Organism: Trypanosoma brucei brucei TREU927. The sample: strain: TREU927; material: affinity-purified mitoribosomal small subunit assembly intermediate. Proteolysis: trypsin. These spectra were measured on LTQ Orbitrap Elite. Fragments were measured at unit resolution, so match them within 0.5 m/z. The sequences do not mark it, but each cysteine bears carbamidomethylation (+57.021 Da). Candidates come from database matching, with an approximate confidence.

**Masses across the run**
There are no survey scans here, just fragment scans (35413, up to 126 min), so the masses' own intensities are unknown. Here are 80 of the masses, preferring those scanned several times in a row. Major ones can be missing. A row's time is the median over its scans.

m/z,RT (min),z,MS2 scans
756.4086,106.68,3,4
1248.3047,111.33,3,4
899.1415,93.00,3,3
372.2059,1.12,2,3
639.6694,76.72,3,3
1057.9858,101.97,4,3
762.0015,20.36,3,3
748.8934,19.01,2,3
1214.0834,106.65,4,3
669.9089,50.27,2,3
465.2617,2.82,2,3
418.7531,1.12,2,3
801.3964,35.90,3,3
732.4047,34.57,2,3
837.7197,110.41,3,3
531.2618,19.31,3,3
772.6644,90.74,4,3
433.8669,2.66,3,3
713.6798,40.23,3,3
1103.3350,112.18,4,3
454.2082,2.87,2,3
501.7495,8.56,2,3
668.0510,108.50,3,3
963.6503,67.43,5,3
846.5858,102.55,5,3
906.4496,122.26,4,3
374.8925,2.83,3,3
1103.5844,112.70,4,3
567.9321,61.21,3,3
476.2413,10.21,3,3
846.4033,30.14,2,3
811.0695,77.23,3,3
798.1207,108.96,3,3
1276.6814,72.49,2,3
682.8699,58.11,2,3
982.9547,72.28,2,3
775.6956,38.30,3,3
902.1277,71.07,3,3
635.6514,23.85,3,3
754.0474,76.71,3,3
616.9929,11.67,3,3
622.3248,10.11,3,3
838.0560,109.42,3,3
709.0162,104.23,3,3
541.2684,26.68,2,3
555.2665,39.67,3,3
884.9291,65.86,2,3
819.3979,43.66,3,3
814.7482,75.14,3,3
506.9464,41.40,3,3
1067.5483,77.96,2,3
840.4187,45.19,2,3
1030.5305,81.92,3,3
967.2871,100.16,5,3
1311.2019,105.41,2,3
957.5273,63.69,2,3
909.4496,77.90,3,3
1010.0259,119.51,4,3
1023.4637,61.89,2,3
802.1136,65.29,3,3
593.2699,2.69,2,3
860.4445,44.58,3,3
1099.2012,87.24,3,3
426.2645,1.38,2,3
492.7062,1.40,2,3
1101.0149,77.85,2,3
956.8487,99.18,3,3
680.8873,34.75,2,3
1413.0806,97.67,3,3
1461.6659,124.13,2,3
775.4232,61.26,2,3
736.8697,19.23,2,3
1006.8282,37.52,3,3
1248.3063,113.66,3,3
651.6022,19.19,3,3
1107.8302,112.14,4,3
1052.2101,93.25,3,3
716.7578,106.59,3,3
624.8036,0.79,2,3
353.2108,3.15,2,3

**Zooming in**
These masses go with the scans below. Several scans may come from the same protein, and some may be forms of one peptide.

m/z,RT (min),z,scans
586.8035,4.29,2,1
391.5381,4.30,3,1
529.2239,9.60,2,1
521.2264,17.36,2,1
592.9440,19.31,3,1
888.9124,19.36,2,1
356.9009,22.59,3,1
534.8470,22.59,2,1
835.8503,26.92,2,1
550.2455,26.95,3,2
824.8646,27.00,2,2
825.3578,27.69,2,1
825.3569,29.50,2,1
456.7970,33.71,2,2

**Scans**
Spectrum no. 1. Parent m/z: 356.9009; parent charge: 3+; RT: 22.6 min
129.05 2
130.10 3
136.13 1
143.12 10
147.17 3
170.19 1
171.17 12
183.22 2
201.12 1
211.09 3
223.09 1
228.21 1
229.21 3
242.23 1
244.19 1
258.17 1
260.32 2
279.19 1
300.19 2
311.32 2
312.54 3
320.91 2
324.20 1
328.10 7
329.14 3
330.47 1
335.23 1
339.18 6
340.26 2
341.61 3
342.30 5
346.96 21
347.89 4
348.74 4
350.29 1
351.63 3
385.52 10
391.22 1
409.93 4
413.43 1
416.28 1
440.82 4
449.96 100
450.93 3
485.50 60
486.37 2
Fragment ions: 385.52 y6++ | 449.96 y7++ +E | 485.50 y8++ +A | 171.17 b2+ +VA | 143.12 a2+
Top candidate: VAELVILRR (confidence 0.99)
Source protein: Uncharacterized protein (Tb05.45E22.420, Q57Z37)

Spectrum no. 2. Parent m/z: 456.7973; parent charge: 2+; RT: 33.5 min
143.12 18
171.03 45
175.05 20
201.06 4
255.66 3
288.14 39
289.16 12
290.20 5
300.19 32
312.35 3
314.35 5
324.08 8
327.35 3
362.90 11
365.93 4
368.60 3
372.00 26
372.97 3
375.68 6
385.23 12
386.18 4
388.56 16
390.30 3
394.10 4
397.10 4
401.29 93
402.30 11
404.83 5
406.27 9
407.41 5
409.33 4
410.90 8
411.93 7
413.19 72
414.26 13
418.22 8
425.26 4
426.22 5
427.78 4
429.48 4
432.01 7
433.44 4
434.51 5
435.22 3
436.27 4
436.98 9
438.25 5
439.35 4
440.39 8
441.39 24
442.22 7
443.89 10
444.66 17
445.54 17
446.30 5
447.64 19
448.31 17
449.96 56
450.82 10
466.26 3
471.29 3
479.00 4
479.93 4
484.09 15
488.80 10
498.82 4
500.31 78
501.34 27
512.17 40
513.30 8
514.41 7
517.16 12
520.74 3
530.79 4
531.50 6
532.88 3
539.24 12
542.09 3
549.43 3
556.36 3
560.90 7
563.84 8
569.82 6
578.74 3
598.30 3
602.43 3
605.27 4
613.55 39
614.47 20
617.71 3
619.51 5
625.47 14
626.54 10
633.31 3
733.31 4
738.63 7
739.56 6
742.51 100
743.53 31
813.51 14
Fragment ions: 175.05 y1+ +R | 288.14 y2+ +L | 401.29 y3+ +I | 500.31 y4+ +V | 613.55 y5+ +L | 742.51 y6+ +E | 372.00 y6++ | 813.51 y7+ +A | 171.03 b2+ +VA | 300.19 b3+ +E | 413.19 b4+ +L | 512.17 b5+ +V | 625.47 b6+ +I | 143.12 a2+ | 385.23 a4+ | 447.64 prec-H2O++ | 402.30 y3+ M+1 | 414.26 b4+ M+1 | 501.34 y4+ M+1 | 513.30 b5+ M+1 | 614.47 y5+ M+1 | 743.53 y6+ M+1
Top candidate: VAELVILR (confidence 0.99)
Source protein: Uncharacterized protein (Tb05.45E22.420, Q57Z37)

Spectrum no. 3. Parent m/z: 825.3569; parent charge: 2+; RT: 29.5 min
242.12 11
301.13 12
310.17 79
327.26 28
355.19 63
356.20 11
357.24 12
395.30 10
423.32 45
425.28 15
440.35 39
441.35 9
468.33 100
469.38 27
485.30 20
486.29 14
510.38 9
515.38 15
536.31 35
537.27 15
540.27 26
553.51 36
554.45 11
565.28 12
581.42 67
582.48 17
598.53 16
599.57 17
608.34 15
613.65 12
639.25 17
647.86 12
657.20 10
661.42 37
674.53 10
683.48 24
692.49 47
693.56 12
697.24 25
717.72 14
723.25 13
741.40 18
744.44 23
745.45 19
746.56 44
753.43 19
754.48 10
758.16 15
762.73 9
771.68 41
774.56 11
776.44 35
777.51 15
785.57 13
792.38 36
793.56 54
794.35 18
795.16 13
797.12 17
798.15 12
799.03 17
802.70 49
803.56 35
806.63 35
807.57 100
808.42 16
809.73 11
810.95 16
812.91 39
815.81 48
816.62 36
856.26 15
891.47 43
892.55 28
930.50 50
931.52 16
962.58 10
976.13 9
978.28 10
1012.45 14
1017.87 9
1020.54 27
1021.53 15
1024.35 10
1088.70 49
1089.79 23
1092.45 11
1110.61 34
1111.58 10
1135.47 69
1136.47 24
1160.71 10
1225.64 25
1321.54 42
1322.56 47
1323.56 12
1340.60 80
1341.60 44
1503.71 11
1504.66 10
Fragment ions: 310.17 y2+ +YK | 425.28 y3+ +D | 540.27 y4+ +N(deam) | 639.25 y5+ +V | 776.44 y6+ +H | 891.47 y7+ +D | 1020.54 y8+ +E | 1135.47 y9+ +D | 1321.54 y10+ +W | 661.42 y10++ | 746.56 y12++ +GL | 515.38 b5+ | 1110.61 b10+ | 1225.64 b11+ +N(deam) | 1340.60 b12+ +D | 1503.71 b13+ +Y | 741.40 b7-H2O+ | 1092.45 b10-H2O+ | 1322.56 b12-H2O+ | 301.13 a4+ | 777.51 y6+ M+1 | 892.55 y7+ M+1 | 1021.53 y8+ M+1 | 1111.58 b10+ M+1 | 1136.47 y9+ M+1 | 1341.60 b12+ M+1 | 1504.66 b13+ M+1
Top candidate: GTGLWDEDHVN(deam)DYK (confidence 0.99)
Source protein: Uncharacterized protein (Tb05.45E22.420, Q57Z37)

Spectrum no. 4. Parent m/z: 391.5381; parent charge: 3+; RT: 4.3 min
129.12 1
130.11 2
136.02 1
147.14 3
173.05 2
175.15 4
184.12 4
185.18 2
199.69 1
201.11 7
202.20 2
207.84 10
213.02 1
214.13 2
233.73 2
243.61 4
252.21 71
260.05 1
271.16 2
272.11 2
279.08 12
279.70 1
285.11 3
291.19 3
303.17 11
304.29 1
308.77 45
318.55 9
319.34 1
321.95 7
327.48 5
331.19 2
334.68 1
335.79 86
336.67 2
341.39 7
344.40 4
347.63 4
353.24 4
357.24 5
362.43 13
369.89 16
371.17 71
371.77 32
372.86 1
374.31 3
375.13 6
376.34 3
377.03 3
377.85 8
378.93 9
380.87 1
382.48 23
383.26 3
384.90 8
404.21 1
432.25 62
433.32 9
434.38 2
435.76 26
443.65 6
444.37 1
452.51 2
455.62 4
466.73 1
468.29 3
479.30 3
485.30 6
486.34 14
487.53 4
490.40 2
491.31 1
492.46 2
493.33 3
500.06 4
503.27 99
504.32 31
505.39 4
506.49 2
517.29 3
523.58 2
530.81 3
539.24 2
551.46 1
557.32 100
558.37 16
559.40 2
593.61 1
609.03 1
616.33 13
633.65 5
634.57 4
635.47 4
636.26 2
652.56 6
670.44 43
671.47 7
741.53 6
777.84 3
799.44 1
Fragment ions: 175.15 y1+ +R | 303.17 y2+ +Q | 432.25 y3+ +E | 503.27 y4+ +A | 252.21 y4++ | 616.33 y5+ +L | 308.77 y5++ | 344.40 y6++ +A | 357.24 b3+ +RAE | 486.34 b4+ +E | 557.32 b5+ +A | 279.08 b5++ | 670.44 b6+ +L | 335.79 b6++ | 741.53 b7+ +A | 371.17 b7++ | 435.76 b8++ +E | 485.30 y4-H2O+ | 468.29 b4-H2O+ | 539.24 b5-H2O+ | 362.43 b7-H2O++ | 433.32 y3+ M+1 | 487.53 b4+ M+1 | 504.32 y4+ M+1 | 558.37 b5+ M+1 | 671.47 b6+ M+1
Top candidate: RAEEALAEQR (confidence 0.99)
Source protein: Uncharacterized protein (Tb05.45E22.420, Q57Z37)

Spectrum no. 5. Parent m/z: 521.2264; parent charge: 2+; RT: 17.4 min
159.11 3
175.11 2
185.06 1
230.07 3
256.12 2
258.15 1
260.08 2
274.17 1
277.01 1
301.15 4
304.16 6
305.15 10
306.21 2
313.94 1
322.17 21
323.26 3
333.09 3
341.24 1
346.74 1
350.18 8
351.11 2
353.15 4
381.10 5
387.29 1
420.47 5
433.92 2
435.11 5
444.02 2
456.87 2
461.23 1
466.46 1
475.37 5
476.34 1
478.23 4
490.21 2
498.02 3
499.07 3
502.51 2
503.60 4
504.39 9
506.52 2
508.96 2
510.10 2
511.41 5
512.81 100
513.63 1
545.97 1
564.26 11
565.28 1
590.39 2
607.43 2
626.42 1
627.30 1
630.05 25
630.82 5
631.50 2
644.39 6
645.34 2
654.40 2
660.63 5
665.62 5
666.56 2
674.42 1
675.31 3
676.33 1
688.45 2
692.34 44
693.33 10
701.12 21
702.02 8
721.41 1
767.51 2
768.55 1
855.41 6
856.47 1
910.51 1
Fragment ions: 175.11 y1+ +R | 304.16 y2+ +E | 435.11 y3+ +M | 564.26 y4+ +E | 692.34 y5+ +Q | 855.41 y6+ +Y | 350.18 b2+ +WY | 478.23 b3+ +Q | 675.31 y5-NH3+ | 322.17 a2+ | 351.11 b2+ M+1 | 565.28 y4+ M+1 | 676.33 y5-NH3+ M+1 | 693.33 y5+ M+1 | 856.47 y6+ M+1
Top candidate: WYQEMER (confidence 0.99)
Source protein: Uncharacterized protein (Tb05.45E22.420, Q57Z37)

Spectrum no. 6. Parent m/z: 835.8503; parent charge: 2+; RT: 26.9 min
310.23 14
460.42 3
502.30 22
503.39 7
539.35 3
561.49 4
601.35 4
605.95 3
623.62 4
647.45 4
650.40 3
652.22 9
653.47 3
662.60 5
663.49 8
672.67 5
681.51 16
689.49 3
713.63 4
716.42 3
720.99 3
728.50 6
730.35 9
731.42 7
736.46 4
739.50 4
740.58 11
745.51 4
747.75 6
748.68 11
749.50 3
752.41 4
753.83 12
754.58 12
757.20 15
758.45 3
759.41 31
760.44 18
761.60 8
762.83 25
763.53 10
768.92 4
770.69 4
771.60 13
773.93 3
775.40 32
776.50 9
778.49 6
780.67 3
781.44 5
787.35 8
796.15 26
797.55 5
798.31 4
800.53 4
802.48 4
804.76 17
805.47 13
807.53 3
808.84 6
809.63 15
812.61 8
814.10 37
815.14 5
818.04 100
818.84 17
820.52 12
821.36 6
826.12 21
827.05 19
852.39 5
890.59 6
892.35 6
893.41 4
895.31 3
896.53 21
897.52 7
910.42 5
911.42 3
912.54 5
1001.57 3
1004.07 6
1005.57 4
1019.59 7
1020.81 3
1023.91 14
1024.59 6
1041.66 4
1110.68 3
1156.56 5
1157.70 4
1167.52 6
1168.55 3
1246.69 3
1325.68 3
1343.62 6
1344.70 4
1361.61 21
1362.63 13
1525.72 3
Against scan 3, this peptide measures about 20.99 Da heavier. Shared peaks include scan 3's y2+. Shifted by that mass, divided by the ion's charge: that scan's b11+ to 1246.69, b12+ to 1361.61, y7+ to 912.54, y9+ to 1156.56, y12++ to 757.20.
Fragment ions: 310.23 y2+ +YK | 539.35 y4+ +ND | 775.40 y6+ +HV | 912.54 y7+ +D(na) | 1156.56 y9+ +DE | 757.20 y12++ +GLW | 759.41 b7+ | 896.53 b8+ +D(na) | 1246.69 b11+ +HVN | 1361.61 b12+ +D | 681.51 b12++ | 762.83 b13++ +Y | 758.45 y6-NH3+ | 1343.62 b12-H2O+ | 760.44 b7+ M+1 | 776.50 y6+ M+1 | 897.52 b8+ M+1 | 1157.70 y9+ M+1 | 1362.63 b12+ M+1
Top candidate: GTGLWDEDHVNDYK with a sodium ion in place of a proton (+21.982 Da); the site is not settled (confidence 0.90)
Source protein: Uncharacterized protein (Tb05.45E22.420, Q57Z37)

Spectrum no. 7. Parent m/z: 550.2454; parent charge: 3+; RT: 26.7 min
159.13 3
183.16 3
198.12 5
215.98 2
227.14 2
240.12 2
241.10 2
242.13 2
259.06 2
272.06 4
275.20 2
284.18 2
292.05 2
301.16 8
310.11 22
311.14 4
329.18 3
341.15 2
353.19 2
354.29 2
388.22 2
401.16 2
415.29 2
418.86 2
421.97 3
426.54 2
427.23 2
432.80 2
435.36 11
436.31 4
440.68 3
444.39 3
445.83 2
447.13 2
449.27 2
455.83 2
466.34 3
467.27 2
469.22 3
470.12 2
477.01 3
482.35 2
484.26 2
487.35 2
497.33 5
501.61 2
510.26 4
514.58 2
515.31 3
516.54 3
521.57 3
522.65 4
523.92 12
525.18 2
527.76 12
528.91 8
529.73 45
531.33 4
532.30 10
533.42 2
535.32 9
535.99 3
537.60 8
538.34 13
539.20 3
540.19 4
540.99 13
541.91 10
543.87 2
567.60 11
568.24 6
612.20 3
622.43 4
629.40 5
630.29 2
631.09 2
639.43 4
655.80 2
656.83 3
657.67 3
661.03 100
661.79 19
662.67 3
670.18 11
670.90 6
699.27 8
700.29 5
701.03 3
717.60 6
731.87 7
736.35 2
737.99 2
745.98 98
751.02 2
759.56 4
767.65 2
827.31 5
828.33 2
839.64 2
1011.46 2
Against scan 3, the neutral mass is about 0.98 Da lighter. Shared peaks include scan 3's b5+, y2+ and y10++.
Fragment ions: 310.11 y2+ +YK | 445.83 y7++ | 510.26 y8++ +E | 567.60 y9++ +D | 661.03 y10++ +W | 745.98 y12++ +GL | 329.18 b4+ | 515.31 b5+ +W | 670.18 b12++ | 198.12 b3-H2O+
Top candidate: GTGLWDEDHVNDYK (confidence 0.99)
Source protein: Uncharacterized protein (Tb05.45E22.420, Q57Z37)

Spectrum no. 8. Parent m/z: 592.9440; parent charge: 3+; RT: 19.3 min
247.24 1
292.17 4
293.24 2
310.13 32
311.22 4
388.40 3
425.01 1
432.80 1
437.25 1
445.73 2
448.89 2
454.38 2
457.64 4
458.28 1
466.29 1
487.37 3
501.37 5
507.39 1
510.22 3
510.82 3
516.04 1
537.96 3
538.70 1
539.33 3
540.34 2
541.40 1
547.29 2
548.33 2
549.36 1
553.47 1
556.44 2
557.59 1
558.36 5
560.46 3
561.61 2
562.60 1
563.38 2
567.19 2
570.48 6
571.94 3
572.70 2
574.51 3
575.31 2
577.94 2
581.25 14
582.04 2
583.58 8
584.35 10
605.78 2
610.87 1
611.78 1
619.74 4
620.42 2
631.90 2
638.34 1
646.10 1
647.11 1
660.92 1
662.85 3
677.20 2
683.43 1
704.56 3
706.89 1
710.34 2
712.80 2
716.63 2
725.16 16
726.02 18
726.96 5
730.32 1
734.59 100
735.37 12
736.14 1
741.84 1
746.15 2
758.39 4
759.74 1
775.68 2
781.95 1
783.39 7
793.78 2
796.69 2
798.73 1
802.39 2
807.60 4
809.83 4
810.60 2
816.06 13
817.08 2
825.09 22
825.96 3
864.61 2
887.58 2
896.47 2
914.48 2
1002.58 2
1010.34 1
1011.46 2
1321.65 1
Relative to scan 7, the neutral mass is about 128.10 Da heavier. The peaks in common include scan 7's y2+ and y8++. Shifted by that mass, divided by the ion's charge: that scan's b12++ to 734.59 (b13++ here).
Fragment ions: 310.13 y2+ +YK | 539.33 y4+ +ND | 388.40 y6++ +HV | 510.22 y8++ +ED | 825.09 y14++ | 887.58 b8+ | 570.48 b10++ +DH | 619.74 b11++ +V | 734.59 b13++ +ND | 725.16 b13-H2O++ | 816.06 b14++ or y14-H2O++
Top candidate: KGTGLWDEDHVNDYK (confidence 0.99)
Source protein: Uncharacterized protein (Tb05.45E22.420, Q57Z37)

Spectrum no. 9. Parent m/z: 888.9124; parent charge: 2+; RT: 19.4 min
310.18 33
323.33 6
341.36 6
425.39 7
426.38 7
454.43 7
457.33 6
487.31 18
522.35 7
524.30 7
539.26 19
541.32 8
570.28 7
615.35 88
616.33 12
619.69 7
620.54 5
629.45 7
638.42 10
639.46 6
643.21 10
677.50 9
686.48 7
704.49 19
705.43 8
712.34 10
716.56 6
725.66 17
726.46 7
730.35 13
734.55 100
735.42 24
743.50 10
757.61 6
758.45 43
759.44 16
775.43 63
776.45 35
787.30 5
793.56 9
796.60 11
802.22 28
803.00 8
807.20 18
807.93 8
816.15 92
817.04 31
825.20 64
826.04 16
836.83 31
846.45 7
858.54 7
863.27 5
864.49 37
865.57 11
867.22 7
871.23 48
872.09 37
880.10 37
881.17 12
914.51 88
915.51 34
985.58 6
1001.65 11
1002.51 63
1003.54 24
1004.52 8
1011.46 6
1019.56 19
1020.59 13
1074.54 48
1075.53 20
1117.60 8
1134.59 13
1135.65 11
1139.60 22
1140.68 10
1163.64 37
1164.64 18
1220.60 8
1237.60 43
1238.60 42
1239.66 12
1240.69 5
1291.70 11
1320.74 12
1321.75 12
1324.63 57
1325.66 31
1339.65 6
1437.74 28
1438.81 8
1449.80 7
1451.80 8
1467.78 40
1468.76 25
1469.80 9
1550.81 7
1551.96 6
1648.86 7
Same neutral mass as scan 8, at another charge and at about the same time. The peaks in common include scan 8's b10++, b13++, y2+, y4+ and y14++.
Fragment ions: 310.18 y2+ +YK | 425.39 y3+ +D | 539.26 y4+ +N | 638.42 y5+ +V | 775.43 y6+ +H | 1019.56 y8+ +ED | 1134.59 y9+ +D | 1320.74 y10+ +W | 796.60 y13++ +TGL | 1648.86 y14+ +G | 825.20 y14++ | 457.33 b5+ | 758.45 b7+ +WD | 1002.51 b9+ +ED | 1139.60 b10+ +H | 570.28 b10++ | 1467.78 b13+ +VND | 734.55 b13++ | 522.35 y4-NH3+ | 985.58 b9-NH3+ | 1220.60 b11-H2O+ | 1449.80 b13-H2O+ | 816.15 b14++ or y14-H2O++ | 880.10 prec-H2O++ | 759.44 b7+ M+1 | 776.45 y6+ M+1 | 1003.54 b9+ M+1 | 1020.59 y8+ M+1 | 1135.65 y9+ M+1 | 1140.68 b10+ M+1 | 1321.75 y10+ M+1 | 1468.76 b13+ M+1
Top candidate: KGTGLWDEDHVNDYK (confidence 0.99)
Source protein: Uncharacterized protein (Tb05.45E22.420, Q57Z37)

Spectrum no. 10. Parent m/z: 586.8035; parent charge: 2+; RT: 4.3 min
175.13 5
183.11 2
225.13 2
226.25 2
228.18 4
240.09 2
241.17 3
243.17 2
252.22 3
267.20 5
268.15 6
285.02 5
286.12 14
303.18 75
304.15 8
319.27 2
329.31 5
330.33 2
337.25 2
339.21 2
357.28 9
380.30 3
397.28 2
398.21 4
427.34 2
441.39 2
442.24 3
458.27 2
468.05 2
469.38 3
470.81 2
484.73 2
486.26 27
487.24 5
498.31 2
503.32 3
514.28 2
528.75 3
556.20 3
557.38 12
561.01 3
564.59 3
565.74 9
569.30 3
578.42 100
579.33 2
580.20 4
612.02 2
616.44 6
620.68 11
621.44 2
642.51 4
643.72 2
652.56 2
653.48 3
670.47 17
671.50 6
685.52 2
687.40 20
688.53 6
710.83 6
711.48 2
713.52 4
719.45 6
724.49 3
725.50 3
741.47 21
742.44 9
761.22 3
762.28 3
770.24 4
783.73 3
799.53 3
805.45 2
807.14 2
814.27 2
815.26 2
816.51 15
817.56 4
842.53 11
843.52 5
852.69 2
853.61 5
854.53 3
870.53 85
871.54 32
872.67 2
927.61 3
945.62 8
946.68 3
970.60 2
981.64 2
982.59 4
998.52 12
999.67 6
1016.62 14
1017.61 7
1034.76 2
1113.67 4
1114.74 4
The same neutral mass as scan 4, at another charge and at about the same time. Recurring here: that scan's b4+, b5+, b6+, b7+, y1+, y2+, y4+ and y5+.
Fragment ions: 175.13 y1+ +R | 303.18 y2+ +Q | 503.32 y4+ +AE | 616.44 y5+ +L | 687.40 y6+ +A | 816.51 y7+ +E | 945.62 y8+ +E | 1016.62 y9+ +A | 228.18 b2+ +RA | 357.28 b3+ +E | 486.26 b4+ +E | 557.38 b5+ +A | 670.47 b6+ +L | 741.47 b7+ +A | 870.53 b8+ +E | 998.52 b9+ +Q | 799.53 y7-NH3+ | 927.61 y8-H2O+ | 339.21 b3-H2O+ | 469.38 b4-NH3+ | 653.48 b6-NH3+ | 724.49 b7-NH3+ | 329.31 a3+ | 458.27 a4+ | 713.52 a7+ | 842.53 a8+ | 487.24 b4+ M+1 | 671.50 b6+ M+1 | 688.53 y6+ M+1 | 742.44 b7+ M+1 | 817.56 y7+ M+1 | 871.54 b8+ M+1 | 946.68 y8+ M+1 | 999.67 b9+ M+1 | 1017.61 y9+ M+1
Top candidate: RAEEALAEQR (confidence 0.99)
Source protein: Uncharacterized protein (Tb05.45E22.420, Q57Z37)

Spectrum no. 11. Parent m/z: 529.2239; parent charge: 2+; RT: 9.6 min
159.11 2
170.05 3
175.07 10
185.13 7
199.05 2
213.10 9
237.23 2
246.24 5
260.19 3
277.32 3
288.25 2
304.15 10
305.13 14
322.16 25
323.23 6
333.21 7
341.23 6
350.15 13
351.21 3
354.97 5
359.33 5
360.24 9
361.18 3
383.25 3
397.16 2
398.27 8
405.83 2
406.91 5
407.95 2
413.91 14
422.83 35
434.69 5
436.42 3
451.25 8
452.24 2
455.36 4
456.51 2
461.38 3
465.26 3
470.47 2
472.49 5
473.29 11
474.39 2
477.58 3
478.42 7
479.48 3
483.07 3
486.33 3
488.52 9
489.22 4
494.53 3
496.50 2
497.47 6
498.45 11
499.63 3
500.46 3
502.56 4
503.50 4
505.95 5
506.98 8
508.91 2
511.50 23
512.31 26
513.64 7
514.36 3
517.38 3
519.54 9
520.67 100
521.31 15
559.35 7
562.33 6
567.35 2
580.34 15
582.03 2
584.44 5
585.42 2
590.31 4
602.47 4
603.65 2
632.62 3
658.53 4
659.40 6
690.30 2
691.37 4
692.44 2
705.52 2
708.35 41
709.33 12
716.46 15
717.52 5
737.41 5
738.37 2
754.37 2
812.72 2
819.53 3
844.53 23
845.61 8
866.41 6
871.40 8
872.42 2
Relative to scan 5, this peptide measures about 15.99 Da heavier. Recurring here: scan 5's b2+, y1+ and y2+. Shifted by that mass: that scan's y3+ to 451.25, y4+ to 580.34, y5+ to 708.35, y6+ to 871.40.
Fragment ions: 175.07 y1+ +R | 304.15 y2+ +E | 451.25 y3+ +M(ox) | 580.34 y4+ +E | 708.35 y5+ +Q | 871.40 y6+ +Y | 350.15 b2+ +WY | 754.37 b5+ +QEM(ox) | 690.30 y5-H2O+ | 590.31 b4-NH3+ | 322.16 a2+ | 520.67 prec-H2O++ | 351.21 b2+ M+1 | 452.24 y3+ M+1 | 709.33 y5+ M+1 | 872.42 y6+ M+1
Top candidate: WYQEM(ox)ER (confidence 0.99)
Source protein: Uncharacterized protein (Tb05.45E22.420, Q57Z37)

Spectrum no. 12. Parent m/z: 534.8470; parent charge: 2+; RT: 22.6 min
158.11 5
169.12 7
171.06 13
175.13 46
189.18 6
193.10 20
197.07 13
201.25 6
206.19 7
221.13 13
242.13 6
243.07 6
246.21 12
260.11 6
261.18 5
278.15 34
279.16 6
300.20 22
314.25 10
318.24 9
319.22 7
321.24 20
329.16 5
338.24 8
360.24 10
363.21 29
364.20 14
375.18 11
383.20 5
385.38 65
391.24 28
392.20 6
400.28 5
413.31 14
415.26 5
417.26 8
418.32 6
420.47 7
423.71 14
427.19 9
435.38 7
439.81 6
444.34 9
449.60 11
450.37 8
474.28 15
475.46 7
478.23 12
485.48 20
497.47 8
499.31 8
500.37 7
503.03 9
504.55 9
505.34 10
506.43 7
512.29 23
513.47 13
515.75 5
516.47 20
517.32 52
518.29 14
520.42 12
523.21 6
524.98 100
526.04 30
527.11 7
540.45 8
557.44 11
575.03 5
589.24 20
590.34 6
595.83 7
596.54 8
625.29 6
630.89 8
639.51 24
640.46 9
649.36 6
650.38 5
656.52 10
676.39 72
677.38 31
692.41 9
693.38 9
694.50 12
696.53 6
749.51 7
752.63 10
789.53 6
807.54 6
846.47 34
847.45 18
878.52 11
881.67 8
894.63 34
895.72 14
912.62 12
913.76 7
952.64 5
The same neutral mass as scan 1, at another charge and at about the same time. The peaks in common include scan 1's b2+, y6++ and y8++.
Fragment ions: 175.13 y1+ +R | 444.34 y3+ +LR | 557.44 y4+ +I | 656.52 y5+ +V | 385.38 y6++ +L | 485.48 y8++ +AE | 171.06 b2+ +VA | 300.20 b3+ +E | 413.31 b4+ +L | 512.29 b5+ +V | 894.63 b8+ +ILR | 158.11 y1-NH3+ | 314.25 y2-NH3+ | 639.51 y5-NH3+ | 952.64 y8-NH3+ | 640.46 y5-NH3+ M+1 | 895.72 b8+ M+1
Top candidate: VAELVILRR (confidence 0.99)
Source protein: Uncharacterized protein (Tb05.45E22.420, Q57Z37)

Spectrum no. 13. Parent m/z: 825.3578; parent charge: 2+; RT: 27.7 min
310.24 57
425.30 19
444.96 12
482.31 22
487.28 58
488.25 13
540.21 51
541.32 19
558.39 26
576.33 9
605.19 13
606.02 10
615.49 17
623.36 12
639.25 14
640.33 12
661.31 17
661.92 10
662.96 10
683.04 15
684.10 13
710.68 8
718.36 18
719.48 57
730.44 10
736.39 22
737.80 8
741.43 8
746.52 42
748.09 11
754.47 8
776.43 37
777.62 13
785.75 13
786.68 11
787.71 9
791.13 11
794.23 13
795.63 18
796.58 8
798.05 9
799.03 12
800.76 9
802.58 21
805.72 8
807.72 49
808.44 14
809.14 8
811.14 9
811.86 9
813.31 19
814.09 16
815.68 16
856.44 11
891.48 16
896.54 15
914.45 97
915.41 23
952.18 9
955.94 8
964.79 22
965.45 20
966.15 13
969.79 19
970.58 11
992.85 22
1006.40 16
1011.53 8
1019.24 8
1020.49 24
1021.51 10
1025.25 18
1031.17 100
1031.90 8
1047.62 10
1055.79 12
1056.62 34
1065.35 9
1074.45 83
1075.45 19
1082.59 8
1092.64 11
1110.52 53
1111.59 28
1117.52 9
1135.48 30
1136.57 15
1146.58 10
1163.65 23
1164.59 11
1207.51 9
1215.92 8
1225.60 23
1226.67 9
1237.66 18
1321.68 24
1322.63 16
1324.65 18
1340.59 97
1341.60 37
Same precursor as scan 3, but 2 min earlier. The peaks in common include that scan's y5+, y6+, y7+, y8+, y9+, y10+, y10++ and y12++.
Fragment ions: 310.24 y2+ +YK | 425.30 y3+ +D | 540.21 y4+ +N(deam) | 639.25 y5+ +V | 776.43 y6+ +H | 891.48 y7+ +D | 1020.49 y8+ +E | 1135.48 y9+ +D | 1321.68 y10+ +W | 661.31 y10++ | 746.52 y12++ +GL | 1011.53 b9+ | 1110.52 b10+ +V | 1225.60 b11+ +N(deam) | 1340.59 b12+ +D | 1117.52 y9-H2O+ | 741.43 b7-H2O+ | 856.44 b8-H2O+ | 1207.51 b11-H2O+ | 487.28 a5+ | 541.32 y4+ M+1 | 777.62 y6+ M+1 | 1021.51 y8+ M+1 | 1111.59 b10+ M+1 | 1136.57 y9+ M+1 | 1226.67 b11+ M+1 | 1341.60 b12+ M+1
Top candidate: GTGLWDEDHVN(deam)DYK (confidence 0.99)
Source protein: Uncharacterized protein (Tb05.45E22.420, Q57Z37)

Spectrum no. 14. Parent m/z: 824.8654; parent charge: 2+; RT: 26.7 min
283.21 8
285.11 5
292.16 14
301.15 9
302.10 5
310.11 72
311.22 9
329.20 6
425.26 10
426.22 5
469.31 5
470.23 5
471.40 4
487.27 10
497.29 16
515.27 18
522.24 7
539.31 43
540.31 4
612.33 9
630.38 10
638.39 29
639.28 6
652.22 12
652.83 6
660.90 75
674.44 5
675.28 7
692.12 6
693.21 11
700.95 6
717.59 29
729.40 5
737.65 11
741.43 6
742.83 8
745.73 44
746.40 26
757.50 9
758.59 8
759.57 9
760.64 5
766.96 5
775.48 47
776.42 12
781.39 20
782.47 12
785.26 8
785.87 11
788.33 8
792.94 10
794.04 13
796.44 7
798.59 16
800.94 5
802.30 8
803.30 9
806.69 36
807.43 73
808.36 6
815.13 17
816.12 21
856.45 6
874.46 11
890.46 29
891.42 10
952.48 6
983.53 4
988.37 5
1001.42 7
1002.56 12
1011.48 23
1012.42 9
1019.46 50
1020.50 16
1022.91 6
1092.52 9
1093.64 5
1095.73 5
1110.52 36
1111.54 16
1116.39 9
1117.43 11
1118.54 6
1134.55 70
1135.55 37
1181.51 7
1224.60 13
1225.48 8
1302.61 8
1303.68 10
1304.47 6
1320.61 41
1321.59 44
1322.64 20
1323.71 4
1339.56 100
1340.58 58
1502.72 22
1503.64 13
The same neutral mass as scan 7, in a different charge state and at about the same time. Recurring here: that scan's b4+, b5+, y2+, y10++ and y12++.
Fragment ions: 310.11 y2+ +YK | 425.26 y3+ +D | 539.31 y4+ +N | 638.39 y5+ +V | 775.48 y6+ +H | 890.46 y7+ +D | 1019.46 y8+ +E | 1134.55 y9+ +D | 1320.61 y10+ +W | 660.90 y10++ | 717.59 y11++ +L | 745.73 y12++ +G | 796.44 y13++ +T | 329.20 b4+ | 515.27 b5+ +W | 630.38 b6+ +D | 874.46 b8+ +ED | 1011.48 b9+ +H | 1110.52 b10+ +V | 1224.60 b11+ +N | 1339.56 b12+ +D | 1502.72 b13+ +Y | 292.16 y2-H2O+ | 522.24 y4-NH3+ | 757.50 y6-H2O+ | 1001.42 y8-H2O+ | 1302.61 y10-H2O+ | 497.29 b5-H2O+ | 612.33 b6-H2O+ | 741.43 b7-H2O+ | 856.45 b8-H2O+ | 1092.52 b10-H2O+ | 1321.59 b12-H2O+ | 301.15 a4+ | 487.27 a5+ | 983.53 a9+ | 816.12 prec-H2O++ | 540.31 y4+ M+1 | 639.28 y5+ M+1 | 776.42 y6+ M+1 | 891.42 y7+ M+1 | 1012.42 b9+ M+1 | 1020.50 y8+ M+1 | 1093.64 b10-H2O+ M+1 | 1111.54 b10+ M+1 | 1135.55 y9+ M+1 | 1225.48 b11+ M+1 | 1322.64 b12-H2O+ M+1 | 1340.58 b12+ M+1 | 1503.64 b13+ M+1
Top candidate: GTGLWDEDHVNDYK (confidence 0.99)
Source protein: Uncharacterized protein (Tb05.45E22.420, Q57Z37)

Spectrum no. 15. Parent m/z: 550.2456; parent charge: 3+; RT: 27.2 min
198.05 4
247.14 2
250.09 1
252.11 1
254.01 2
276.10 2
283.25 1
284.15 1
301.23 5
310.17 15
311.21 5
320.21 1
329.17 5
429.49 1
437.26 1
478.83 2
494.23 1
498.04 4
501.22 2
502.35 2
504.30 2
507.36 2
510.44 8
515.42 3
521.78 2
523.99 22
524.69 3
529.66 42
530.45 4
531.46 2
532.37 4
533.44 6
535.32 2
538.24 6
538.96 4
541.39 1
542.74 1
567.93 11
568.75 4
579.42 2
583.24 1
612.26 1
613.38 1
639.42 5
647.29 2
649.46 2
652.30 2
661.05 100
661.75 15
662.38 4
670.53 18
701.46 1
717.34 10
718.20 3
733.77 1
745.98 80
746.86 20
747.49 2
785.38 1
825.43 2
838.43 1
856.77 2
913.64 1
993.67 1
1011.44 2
The same precursor as scan 7. Shared peaks include scan 7's b4+, b5+, b12++, y2+, y8++, y9++, y10++ and y12++.
Fragment ions: 310.17 y2+ +YK | 510.44 y8++ | 567.93 y9++ +D | 661.05 y10++ +W | 717.34 y11++ +L | 745.98 y12++ +G | 329.17 b4+ | 515.42 b5+ +W | 670.53 b12++ | 501.22 y8-H2O++ | 198.05 b3-H2O+ | 301.23 a4+ | 661.75 b12-NH3++ or b12-H2O++
Top candidate: GTGLWDEDHVNDYK (confidence 0.99)
Source protein: Uncharacterized protein (Tb05.45E22.420, Q57Z37)

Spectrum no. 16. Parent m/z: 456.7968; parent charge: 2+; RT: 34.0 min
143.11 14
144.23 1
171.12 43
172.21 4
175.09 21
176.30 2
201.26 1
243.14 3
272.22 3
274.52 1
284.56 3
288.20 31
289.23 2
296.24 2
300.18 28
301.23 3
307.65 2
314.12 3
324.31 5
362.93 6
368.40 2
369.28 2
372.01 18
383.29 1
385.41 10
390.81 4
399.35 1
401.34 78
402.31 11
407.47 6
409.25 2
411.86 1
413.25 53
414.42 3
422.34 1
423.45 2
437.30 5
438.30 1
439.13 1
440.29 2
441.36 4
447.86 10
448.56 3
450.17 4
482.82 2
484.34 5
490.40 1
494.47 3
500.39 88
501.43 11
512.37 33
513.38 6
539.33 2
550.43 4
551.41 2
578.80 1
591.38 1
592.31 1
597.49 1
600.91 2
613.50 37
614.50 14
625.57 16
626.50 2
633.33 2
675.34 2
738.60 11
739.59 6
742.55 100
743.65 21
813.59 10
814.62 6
Same precursor as scan 2. Shared peaks include that scan's y1+, y2+, y3+, y4+, y5+, y6+, y6++ and y7+.
Fragment ions: 175.09 y1+ +R | 288.20 y2+ +L | 401.34 y3+ +I | 500.39 y4+ +V | 613.50 y5+ +L | 742.55 y6+ +E | 372.01 y6++ | 813.59 y7+ +A | 407.47 y7++ | 171.12 b2+ +VA | 300.18 b3+ +E | 413.25 b4+ +L | 512.37 b5+ +V | 625.57 b6+ +I | 738.60 b7+ +L | 494.47 b5-H2O+ | 143.11 a2+ | 272.22 a3+ | 484.34 a5+ | 447.86 prec-H2O++ | 402.31 y3+ M+1 | 414.42 b4+ M+1 | 501.43 y4+ M+1 | 513.38 b5+ M+1 | 614.50 y5+ M+1 | 626.50 b6+ M+1 | 739.59 b7+ M+1 | 743.65 y6+ M+1 | 814.62 y7+ M+1
Top candidate: VAELVILR (confidence 0.99)
Source protein: Uncharacterized protein (Tb05.45E22.420, Q57Z37)

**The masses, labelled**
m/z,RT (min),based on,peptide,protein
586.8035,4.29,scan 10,RAEEALAEQR,Tb05.45E22.420
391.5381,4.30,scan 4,RAEEALAEQR,Tb05.45E22.420
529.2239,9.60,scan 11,WYQEM(ox)ER,Tb05.45E22.420
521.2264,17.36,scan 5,WYQEMER,Tb05.45E22.420
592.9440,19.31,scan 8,KGTGLWDEDHVNDYK,Tb05.45E22.420
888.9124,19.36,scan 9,KGTGLWDEDHVNDYK,Tb05.45E22.420
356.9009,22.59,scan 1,VAELVILRR,Tb05.45E22.420
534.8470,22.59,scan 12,VAELVILRR,Tb05.45E22.420
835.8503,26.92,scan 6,"GTGLWDEDHVNDYK, carrying a sodium ion in place of a proton (+21.982 Da) at an undetermined site",Tb05.45E22.420
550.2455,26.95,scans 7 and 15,GTGLWDEDHVNDYK,Tb05.45E22.420
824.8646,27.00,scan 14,GTGLWDEDHVNDYK,Tb05.45E22.420
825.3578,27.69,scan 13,GTGLWDEDHVN(deam)DYK,Tb05.45E22.420
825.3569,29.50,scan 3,GTGLWDEDHVN(deam)DYK,Tb05.45E22.420
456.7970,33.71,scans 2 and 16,VAELVILR,Tb05.45E22.420

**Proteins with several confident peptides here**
- Scans 1, 2, 3, 4, 5, 6, 7, 8, 9, 10, 11, 12, 13, 14, 15 and 16: 6 peptides of Uncharacterized protein (Tb05.45E22.420, Q57Z37). These scans cover residues 17-31, 44-50, 105-113 and 119-128 of its 191 residues.